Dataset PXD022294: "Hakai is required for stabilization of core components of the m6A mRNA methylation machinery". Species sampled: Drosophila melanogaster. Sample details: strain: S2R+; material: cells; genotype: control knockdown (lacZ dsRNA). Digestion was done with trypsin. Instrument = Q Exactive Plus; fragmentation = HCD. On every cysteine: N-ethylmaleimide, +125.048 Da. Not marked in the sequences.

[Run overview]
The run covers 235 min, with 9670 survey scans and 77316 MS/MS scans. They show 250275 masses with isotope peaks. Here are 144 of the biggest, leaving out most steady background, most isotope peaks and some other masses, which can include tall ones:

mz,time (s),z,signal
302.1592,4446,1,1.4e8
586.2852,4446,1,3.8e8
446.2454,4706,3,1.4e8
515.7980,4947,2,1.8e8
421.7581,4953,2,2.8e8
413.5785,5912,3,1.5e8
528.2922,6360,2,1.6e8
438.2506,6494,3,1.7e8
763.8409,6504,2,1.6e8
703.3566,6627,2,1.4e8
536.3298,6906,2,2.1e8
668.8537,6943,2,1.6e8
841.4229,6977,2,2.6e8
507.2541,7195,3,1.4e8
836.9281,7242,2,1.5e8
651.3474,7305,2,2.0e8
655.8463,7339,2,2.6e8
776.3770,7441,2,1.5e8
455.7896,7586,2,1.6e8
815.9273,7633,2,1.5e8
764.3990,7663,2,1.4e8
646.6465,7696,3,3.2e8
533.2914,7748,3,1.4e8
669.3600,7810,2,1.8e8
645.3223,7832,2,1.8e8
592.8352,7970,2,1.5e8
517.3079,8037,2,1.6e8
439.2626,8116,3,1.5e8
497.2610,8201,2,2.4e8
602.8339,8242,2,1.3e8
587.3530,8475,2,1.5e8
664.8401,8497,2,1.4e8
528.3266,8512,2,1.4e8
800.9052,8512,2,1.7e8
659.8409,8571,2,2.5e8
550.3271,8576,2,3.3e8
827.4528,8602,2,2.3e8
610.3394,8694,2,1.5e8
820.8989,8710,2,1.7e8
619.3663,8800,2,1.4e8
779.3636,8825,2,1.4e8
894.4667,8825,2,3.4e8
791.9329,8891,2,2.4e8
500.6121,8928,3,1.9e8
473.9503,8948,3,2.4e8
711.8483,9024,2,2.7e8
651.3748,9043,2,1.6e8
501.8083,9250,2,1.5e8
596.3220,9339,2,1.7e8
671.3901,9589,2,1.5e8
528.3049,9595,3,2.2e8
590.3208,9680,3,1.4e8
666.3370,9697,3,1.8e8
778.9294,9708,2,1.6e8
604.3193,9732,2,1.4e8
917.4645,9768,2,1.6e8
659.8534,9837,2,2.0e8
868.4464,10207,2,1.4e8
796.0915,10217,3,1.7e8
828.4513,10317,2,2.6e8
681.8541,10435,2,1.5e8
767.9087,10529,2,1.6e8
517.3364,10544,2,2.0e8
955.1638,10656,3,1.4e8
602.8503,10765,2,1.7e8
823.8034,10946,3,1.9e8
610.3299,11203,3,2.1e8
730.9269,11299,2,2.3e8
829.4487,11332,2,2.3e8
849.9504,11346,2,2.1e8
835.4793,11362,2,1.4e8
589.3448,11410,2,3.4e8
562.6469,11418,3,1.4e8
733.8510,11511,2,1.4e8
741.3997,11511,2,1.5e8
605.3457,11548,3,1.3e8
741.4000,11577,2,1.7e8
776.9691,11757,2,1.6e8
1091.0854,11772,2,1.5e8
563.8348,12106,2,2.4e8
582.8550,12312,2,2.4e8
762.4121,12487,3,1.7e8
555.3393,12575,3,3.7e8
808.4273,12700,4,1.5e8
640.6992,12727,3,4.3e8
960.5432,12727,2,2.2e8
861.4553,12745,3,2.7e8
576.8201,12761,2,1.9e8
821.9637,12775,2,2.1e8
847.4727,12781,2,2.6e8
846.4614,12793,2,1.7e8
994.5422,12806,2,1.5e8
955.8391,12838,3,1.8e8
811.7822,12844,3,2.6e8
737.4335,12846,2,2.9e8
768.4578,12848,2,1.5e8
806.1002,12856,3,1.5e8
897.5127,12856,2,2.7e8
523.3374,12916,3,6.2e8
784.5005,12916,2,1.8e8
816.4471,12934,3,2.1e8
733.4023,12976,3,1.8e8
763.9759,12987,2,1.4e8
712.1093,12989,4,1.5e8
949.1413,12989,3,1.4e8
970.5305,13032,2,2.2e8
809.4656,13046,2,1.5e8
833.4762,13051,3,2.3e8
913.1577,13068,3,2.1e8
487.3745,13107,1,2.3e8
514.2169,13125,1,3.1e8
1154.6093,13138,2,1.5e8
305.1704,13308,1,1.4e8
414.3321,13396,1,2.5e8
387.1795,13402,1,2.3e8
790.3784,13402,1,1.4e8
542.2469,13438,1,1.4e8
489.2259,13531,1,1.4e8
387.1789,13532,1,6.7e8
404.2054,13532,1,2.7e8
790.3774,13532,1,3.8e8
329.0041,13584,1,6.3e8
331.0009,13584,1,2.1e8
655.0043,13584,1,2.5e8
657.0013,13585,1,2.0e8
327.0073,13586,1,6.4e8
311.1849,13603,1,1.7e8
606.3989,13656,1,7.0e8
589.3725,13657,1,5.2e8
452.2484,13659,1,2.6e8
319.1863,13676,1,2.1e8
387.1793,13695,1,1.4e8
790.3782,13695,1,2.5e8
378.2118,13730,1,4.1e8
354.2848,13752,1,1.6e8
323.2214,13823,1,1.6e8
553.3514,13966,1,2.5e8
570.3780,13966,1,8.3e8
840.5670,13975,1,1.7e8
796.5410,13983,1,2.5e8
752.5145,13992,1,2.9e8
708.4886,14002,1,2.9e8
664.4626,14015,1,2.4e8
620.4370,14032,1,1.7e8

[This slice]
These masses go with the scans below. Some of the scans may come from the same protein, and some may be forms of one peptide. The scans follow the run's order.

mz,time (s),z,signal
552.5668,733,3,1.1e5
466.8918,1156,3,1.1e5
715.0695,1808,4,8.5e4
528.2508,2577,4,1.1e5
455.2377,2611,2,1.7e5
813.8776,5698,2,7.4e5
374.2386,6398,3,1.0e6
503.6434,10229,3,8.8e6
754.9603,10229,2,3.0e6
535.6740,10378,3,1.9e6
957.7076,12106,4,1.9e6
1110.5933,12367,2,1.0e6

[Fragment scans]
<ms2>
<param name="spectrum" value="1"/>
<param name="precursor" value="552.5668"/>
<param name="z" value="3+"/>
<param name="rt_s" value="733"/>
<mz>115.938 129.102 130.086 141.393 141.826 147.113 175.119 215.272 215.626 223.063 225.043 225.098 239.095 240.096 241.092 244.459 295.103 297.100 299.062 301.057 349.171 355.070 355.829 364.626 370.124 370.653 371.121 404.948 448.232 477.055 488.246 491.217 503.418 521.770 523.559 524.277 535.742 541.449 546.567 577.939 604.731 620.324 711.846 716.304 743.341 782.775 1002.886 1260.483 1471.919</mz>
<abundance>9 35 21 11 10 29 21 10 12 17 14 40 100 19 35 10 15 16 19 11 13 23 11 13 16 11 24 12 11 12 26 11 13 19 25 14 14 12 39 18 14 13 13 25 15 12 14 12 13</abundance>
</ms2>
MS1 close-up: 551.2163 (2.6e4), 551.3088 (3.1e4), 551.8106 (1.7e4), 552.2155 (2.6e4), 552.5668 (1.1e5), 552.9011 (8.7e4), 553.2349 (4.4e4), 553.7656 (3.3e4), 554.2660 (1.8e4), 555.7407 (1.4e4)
Fragment ions: {"y1-H2O": 129.102, "y1-NH3": 130.086, "y1": 147.113, "b2": 225.098, "y3": 349.171, "y14+++": 523.559, "y10-H2O++": 535.742, "precursor-H2O+++": 546.567, "b11++": 604.731, "y6": 620.324, "y13++": 716.304}
Peptide: SHDNNDESHTAVSDK (85%)
Protein: Trio (trio, Q7KY09)

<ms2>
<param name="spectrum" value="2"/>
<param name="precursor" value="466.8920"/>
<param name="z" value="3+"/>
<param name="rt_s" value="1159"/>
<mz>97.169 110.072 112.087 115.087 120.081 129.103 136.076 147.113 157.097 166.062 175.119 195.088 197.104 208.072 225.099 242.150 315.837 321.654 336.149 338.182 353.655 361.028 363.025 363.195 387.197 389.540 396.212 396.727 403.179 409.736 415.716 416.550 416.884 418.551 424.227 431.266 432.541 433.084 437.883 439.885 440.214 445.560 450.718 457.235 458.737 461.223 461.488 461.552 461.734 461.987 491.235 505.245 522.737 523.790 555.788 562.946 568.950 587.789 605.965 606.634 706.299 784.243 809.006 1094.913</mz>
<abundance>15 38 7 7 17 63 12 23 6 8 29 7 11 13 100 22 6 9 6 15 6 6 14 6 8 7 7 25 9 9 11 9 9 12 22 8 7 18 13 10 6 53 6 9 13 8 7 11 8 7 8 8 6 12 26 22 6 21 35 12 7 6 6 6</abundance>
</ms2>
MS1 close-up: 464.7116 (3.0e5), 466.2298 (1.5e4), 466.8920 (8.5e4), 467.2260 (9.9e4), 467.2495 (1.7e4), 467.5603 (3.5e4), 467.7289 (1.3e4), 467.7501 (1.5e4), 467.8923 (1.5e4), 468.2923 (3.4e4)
Fragment ions: {"imm(H)": 110.072, "y1-H2O": 129.103, "y1": 147.113, "a2": 197.104, "b2": 225.099, "y5-CH4SO++": 321.654, "b3": 338.182, "y5++": 353.655, "b7++": 415.716, "y10+++": 437.883, "precursor-CH4SO+++": 445.560, "y4-CH4SO": 505.245, "y8-NH3++": 522.737, "y9-CH4SO++": 555.788, "y9++": 587.789, "y5": 706.299}
Peptide: SHIQLNHM[Oxidation]QM[Oxidation]K (70%)
Protein: Trio (trio, Q7KY09), if the peptide is right

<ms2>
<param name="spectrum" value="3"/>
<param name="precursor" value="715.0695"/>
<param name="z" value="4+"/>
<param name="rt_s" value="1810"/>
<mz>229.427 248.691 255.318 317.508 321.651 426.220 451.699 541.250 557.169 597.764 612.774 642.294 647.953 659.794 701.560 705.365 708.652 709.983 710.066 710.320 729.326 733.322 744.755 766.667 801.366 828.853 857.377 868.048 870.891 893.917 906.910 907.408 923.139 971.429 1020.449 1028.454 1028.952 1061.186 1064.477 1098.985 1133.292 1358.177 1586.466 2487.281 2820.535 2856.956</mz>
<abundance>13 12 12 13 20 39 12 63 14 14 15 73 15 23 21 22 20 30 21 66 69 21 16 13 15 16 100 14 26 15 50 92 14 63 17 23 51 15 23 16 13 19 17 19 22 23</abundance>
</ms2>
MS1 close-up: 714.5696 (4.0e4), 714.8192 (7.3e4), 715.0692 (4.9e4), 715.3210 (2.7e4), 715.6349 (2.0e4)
Fragment ions: {"y6++": 321.651, "y4": 426.220, "y5": 541.250, "y6": 642.294, "b19+++": 647.953, "precursor-H2O++++": 710.066, "precursor-NH3++++": 710.320, "y7": 729.326, "b16++": 828.853, "b17++": 857.377, "y18++": 870.891, "b18++": 906.910, "b18++ 13C": 907.408, "b19++": 971.429, "b20++": 1028.454, "b20++ 13C": 1028.952, "b22-NH3++": 1098.985}
Peptide: TTTEQHESNSRVDGGGGVENASTN[Deamidated]GHGR isolated at M+2 (90%)
Protein: Trio (trio, Q7KY09)

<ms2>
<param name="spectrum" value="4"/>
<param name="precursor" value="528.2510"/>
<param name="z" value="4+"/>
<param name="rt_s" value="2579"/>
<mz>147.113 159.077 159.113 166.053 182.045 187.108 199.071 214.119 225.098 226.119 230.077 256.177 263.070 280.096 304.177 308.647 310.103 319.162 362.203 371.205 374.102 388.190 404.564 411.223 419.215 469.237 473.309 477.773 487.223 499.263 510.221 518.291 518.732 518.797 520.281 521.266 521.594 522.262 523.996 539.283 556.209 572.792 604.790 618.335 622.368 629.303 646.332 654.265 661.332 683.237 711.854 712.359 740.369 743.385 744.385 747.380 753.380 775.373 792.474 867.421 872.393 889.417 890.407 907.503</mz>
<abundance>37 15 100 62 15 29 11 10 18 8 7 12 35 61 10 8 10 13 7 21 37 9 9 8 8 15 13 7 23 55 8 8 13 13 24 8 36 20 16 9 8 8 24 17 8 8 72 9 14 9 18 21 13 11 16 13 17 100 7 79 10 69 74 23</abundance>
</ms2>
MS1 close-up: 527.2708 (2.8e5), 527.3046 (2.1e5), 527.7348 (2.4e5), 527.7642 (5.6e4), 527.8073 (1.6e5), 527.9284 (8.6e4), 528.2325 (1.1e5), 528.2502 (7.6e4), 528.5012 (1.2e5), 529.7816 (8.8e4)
Fragment ions: {"y1": 147.113, "b2": 225.098, "y12+++": 404.564, "y5": 473.309, "precursor-NH3++++": 523.996, "y18+++": 629.303, "b12++": 654.265, "b6": 683.237}
Peptide: SHDNNDESHTAVSDKAAALK (45%)
Protein: Trio (trio, Q7KY09), if the peptide is right

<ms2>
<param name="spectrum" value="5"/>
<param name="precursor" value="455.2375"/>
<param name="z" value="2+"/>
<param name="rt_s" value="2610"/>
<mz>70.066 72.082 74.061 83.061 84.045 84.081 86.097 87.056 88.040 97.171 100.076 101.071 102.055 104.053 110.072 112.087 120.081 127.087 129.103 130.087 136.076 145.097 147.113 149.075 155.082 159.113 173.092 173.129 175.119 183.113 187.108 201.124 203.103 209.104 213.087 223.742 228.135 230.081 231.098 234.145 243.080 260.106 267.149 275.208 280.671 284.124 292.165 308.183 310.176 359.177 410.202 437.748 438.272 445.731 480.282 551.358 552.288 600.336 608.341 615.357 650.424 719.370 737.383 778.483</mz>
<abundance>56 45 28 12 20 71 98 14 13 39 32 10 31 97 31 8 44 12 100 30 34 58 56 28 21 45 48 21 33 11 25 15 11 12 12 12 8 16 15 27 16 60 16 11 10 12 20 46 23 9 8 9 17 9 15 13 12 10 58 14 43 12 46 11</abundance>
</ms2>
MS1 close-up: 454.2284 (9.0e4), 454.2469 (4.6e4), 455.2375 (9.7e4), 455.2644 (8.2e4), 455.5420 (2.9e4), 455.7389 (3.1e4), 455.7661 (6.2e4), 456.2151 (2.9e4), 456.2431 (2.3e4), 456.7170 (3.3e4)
Fragment ions: {"imm(T)": 74.061, "imm(E-H2O)": 84.045, "imm(K-NH3)": 84.081, "imm(L/I)": 86.097, "imm(E)": 102.055, "y1-H2O": 129.103, "y1-NH3": 130.087, "imm(Y)": 136.076, "a2": 145.097, "y1": 147.113, "b2-H2O": 155.082, "b2": 173.092, "b3-H2O": 284.124, "y2-H2O": 292.165, "y2": 310.176, "y4": 480.282, "y6": 608.341, "y7-H2O": 719.370, "y7": 737.383}
Peptide: ATEGAGLYK (98%)
Protein: Trio (trio, Q7KY09)

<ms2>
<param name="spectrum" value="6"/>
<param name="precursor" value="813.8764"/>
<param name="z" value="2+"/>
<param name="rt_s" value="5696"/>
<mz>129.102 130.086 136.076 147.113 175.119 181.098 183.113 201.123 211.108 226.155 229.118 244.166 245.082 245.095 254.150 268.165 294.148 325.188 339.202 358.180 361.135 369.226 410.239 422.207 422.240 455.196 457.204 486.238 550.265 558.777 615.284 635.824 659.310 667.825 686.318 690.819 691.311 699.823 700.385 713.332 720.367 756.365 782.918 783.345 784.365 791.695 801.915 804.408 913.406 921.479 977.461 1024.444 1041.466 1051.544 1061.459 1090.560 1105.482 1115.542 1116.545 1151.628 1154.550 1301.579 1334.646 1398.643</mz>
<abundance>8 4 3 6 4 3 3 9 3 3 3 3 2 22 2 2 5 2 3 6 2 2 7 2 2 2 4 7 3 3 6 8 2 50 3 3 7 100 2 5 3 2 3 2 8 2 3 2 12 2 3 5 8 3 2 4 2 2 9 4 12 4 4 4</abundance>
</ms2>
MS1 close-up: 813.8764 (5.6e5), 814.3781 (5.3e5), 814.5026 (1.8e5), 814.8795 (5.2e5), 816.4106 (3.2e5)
Fragment ions: {"y1-H2O": 129.102, "y1-NH3": 130.086, "imm(Y)": 136.076, "y1": 147.113, "a2": 201.123, "b2-H2O": 211.108, "b2": 229.118, "int PM[Oxidation]": 245.095, "y2": 294.148, "int PM[Oxidation]L": 358.180, "y3": 422.207, "b4-H2O": 455.196, "y7++": 457.204, "int PM[Oxidation]LQ": 486.238, "y4": 550.265, "int PM[Oxidation]LQE": 615.284, "y11-CH4SO++": 667.825, "int PM[Oxidation]LQEA": 686.318, "y11-H2O++": 690.819, "y11-NH3++": 691.311, "y11++": 699.823, "y5": 713.332, "y6-CH4SO": 720.367, "y6": 784.365, "y7": 913.406, "y8-NH3": 1024.444, "y8": 1041.466, "y9": 1154.550, "y10": 1301.579, "y11-CH4SO": 1334.646, "y11": 1398.643}
Peptide: EVPM[Oxidation]LQEAYQQM[Oxidation]K (99%)
Protein: Trio (trio, Q7KY09)

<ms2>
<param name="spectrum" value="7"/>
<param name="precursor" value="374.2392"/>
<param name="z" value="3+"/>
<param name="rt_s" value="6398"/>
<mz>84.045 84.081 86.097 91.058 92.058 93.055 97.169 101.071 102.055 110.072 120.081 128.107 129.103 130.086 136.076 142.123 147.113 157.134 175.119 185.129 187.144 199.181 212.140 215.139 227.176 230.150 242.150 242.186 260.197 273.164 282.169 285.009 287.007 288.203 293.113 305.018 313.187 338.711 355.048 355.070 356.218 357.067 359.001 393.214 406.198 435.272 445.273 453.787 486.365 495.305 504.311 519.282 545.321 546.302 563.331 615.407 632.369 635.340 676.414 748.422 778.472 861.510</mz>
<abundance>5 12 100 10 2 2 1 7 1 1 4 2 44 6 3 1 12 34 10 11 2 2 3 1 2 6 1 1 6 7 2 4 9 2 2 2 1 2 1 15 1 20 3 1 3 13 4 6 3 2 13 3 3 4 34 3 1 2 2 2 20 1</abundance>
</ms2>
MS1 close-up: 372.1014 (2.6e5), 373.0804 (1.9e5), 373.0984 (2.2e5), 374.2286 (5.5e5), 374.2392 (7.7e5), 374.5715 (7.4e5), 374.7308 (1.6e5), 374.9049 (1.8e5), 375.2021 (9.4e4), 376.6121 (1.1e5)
Fragment ions: {"imm(E-H2O)": 84.045, "imm(K-NH3)": 84.081, "imm(L/I)": 86.097, "imm(E)": 102.055, "y1-H2O": 129.103, "y1-NH3": 130.086, "imm(Y)": 136.076, "y1": 147.113, "y3++": 187.144, "b2": 215.139, "y2-H2O": 242.186, "y2": 260.197, "int ELL": 356.218, "int TKY": 393.214, "int YEL": 406.198, "y7-NH3++": 445.273, "y7++": 453.787, "y4": 486.365, "y8-H2O++": 495.305, "y8++": 504.311, "int YELL": 519.282, "y5": 615.407, "b5": 635.340, "b6": 748.422, "y6": 778.472, "b7": 861.510}
Peptide: ITKYELLIK (99%)
Protein: Trio (trio, Q7KY09)

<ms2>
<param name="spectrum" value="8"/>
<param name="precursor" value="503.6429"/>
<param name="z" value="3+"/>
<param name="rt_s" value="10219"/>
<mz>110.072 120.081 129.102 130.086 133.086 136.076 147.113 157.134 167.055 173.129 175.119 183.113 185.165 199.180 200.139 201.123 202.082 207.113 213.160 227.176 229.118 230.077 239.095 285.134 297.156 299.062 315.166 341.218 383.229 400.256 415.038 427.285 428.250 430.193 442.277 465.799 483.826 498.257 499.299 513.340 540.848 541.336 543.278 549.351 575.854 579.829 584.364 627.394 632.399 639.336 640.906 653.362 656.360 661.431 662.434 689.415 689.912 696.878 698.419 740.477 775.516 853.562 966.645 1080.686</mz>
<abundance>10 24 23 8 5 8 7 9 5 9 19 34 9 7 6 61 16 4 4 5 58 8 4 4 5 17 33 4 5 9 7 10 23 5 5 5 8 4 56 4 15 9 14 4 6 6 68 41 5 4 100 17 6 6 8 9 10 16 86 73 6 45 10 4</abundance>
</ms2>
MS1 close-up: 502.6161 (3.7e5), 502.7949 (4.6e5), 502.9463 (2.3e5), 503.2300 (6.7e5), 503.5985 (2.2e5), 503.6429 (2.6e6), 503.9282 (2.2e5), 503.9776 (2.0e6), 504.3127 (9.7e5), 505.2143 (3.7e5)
Fragment ions: {"y1": 175.119, "int LI-CO": 199.180, "a2": 201.123, "int SN": 202.082, "int LI": 227.176, "b2": 229.118, "int LSN-H2O": 297.156, "int LSN": 315.166, "int NLI": 341.218, "y7++": 427.285, "int LSNL": 428.250, "int DLSN": 430.193, "y8++": 483.826, "y4": 499.299, "y9++": 540.848, "b5": 543.278, "y10-NH3++": 575.854, "y10++": 584.364, "y5": 627.394, "y11-NH3++": 632.399, "b6-NH3": 639.336, "y11++": 640.906, "b6": 656.360, "y12-H2O++": 689.415, "y12-NH3++": 689.912, "y12++": 698.419, "y6": 740.477, "y7": 853.562, "y8": 966.645, "y9": 1080.686}
Peptide: LDLSNLIIKPVQR (99%)
Protein: Trio (trio, Q7KY09)

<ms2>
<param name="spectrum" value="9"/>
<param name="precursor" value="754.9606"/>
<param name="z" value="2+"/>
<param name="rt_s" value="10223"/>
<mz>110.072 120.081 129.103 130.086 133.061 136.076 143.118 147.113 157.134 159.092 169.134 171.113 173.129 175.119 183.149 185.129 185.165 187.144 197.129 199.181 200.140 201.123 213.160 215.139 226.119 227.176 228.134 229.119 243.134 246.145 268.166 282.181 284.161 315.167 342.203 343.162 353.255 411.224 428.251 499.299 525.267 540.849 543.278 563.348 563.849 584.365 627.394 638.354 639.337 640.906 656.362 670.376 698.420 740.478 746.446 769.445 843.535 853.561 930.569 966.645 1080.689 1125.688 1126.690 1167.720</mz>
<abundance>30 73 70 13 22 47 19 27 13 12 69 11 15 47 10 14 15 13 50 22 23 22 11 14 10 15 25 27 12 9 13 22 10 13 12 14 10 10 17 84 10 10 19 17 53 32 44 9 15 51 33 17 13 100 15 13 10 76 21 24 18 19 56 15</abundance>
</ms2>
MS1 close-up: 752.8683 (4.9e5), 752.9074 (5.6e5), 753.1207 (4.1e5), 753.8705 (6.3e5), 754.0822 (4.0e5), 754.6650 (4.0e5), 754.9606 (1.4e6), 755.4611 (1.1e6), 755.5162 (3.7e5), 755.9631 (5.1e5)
Same neutral mass as scan 8, at another charge and at about the same time. The peaks in common include that scan's y6, y7, y8, y9, y9++, y10++, y11++ and y12++.
Fragment ions: {"int PV-CO": 169.134, "y1": 175.119, "int PV": 197.129, "int LI-CO": 199.181, "int NL-CO": 200.140, "a2": 201.123, "int LI": 227.176, "int NL": 228.134, "b2": 229.119, "int LSN": 315.167, "b3": 342.203, "b4-H2O": 411.224, "int LSNL": 428.251, "y4": 499.299, "b5-H2O": 525.267, "y9++": 540.849, "b5": 543.278, "y10++": 584.365, "y5": 627.394, "b6-H2O": 638.354, "b6-NH3": 639.337, "y11++": 640.906, "b6": 656.362, "y12++": 698.420, "y6": 740.478, "precursor-NH3++": 746.446, "b7": 769.445, "y7": 853.561, "y8": 966.645, "y9": 1080.689, "y10": 1167.720}
Peptide: LDLSNLIIKPVQR (99%)
Protein: Trio (trio, Q7KY09)

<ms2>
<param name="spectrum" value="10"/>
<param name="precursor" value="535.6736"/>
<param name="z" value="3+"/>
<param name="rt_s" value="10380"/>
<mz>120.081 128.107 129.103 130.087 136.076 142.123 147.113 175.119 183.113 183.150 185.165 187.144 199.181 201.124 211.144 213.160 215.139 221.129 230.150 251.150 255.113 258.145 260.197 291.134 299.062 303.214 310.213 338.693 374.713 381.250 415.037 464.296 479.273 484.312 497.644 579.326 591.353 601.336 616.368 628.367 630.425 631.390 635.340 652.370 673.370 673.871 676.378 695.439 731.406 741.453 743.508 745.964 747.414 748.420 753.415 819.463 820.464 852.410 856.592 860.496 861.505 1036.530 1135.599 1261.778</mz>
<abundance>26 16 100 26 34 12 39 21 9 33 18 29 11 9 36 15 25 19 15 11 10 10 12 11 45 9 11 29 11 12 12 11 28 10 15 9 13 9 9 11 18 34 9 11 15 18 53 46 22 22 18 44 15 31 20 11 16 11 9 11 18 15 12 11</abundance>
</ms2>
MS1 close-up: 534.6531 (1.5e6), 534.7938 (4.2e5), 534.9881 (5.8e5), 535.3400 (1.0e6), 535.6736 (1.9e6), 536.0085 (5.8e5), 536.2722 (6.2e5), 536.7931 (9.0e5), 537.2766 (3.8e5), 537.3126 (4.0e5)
Fragment ions: {"y1-H2O": 129.103, "y1-NH3": 130.087, "imm(Y)": 136.076, "y1": 147.113, "y3++": 187.144, "b2": 215.139, "y2": 260.197, "b6++": 374.713, "y4-H2O": 484.312, "y12+++": 497.644, "b10++": 616.368, "y5": 630.425, "y10++": 631.390, "b5": 635.340, "y11++": 695.439, "y6": 743.508, "y12++": 745.964, "b6": 748.420, "y7": 856.592, "b7": 861.505, "y10": 1261.778}
Peptide: ITKYELLIKEIIK isolated at M+1 (99%)
Protein: Trio (trio, Q7KY09)

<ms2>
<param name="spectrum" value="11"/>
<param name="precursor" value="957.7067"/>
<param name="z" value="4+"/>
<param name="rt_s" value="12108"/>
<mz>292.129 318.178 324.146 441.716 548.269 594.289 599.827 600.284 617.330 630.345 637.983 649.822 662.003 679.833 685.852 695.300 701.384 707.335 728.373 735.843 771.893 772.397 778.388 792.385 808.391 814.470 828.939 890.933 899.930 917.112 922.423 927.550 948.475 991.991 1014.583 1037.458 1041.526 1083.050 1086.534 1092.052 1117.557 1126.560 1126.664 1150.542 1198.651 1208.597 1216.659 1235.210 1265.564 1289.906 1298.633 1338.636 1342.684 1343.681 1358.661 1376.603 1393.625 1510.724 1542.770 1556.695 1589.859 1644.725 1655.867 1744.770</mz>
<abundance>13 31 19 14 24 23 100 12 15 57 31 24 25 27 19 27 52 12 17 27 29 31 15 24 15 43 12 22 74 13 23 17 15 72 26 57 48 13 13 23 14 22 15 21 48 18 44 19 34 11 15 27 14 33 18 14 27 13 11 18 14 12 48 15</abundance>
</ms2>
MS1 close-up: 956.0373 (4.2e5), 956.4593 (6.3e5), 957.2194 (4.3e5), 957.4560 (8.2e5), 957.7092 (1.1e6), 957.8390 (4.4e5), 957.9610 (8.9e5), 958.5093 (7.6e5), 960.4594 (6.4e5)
Fragment ions: no ion series assigned
Peptide: no confident match

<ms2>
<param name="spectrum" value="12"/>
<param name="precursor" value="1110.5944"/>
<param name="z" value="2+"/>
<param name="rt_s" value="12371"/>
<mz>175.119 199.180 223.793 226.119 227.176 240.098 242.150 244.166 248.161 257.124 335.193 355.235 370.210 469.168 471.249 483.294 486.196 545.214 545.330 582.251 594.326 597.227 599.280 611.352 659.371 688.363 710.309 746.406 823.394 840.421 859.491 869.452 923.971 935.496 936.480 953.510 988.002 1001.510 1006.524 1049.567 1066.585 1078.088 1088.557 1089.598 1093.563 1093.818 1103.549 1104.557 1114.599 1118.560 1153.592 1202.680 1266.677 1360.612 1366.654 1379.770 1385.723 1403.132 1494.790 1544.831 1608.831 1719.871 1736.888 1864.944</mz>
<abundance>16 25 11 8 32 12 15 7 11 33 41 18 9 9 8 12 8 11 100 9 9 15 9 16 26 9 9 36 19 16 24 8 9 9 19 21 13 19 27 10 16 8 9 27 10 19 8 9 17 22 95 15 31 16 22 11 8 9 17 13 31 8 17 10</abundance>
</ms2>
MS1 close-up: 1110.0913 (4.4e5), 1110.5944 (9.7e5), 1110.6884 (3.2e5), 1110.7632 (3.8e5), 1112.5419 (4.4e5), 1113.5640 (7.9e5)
Fragment ions: {"a2": 199.180, "b2": 227.176, "int LQ": 242.150, "y2": 248.161, "int QQ": 257.124, "y3": 335.193, "b3": 355.235, "int LQQ": 370.210, "b4": 483.294, "int QQND": 486.196, "y5": 545.330, "b5-NH3": 594.326, "b5": 611.352, "y6": 659.371, "y7": 746.406, "b7-NH3": 823.394, "b7": 840.421, "y8": 859.491, "y16-H2O++": 923.971, "b8-H2O": 935.496, "b8-NH3": 936.480, "b8": 953.510, "y17-H2O++": 988.002, "y9": 1006.524, "b9-NH3": 1049.567, "b9": 1066.585, "precursor-CH4SO++": 1078.088, "y10-CH4SO": 1089.598, "y10": 1153.592, "y11-CH4SO": 1202.680, "y11": 1266.677, "y12": 1379.770, "y13": 1494.790, "y14-CH4SO": 1544.831, "y14": 1608.831, "y15-NH3": 1719.871, "y15": 1736.888, "y16": 1864.944}
Peptide: ILQQQNDLIFM[Oxidation]LSNPLSTK isolated at M+1 (99%)
Protein: Trio (trio, Q7KY09)

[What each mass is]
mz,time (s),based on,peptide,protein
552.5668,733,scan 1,SHDNNDESHTAVSDK,trio
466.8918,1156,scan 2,SHIQLNHM[Oxidation]QM[Oxidation]K (uncertain),"trio, if the peptide is right"
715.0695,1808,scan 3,TTTEQHESNSRVDGGGGVENASTN[Deamidated]GHGR isolated at M+2,trio
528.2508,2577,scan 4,SHDNNDESHTAVSDKAAALK (only a guess),"trio, if the peptide is right"
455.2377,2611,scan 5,ATEGAGLYK,trio
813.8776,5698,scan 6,EVPM[Oxidation]LQEAYQQM[Oxidation]K,trio
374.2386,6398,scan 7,ITKYELLIK,trio
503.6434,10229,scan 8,LDLSNLIIKPVQR,trio
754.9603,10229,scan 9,LDLSNLIIKPVQR,trio
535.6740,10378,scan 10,ITKYELLIKEIIK isolated at M+1,trio
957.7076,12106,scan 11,not assigned,-
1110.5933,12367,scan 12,ILQQQNDLIFM[Oxidation]LSNPLSTK isolated at M+1,trio

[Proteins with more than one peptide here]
- Scans 1, 3, 5, 6, 7, 8, 9, 10 and 12: 8 peptides of Trio (trio, Q7KY09). These scans cover residues 1893-1935, 2067-2114 and 2243-2261 of its 2263 residues. Scans 2 and 4 may belong here too.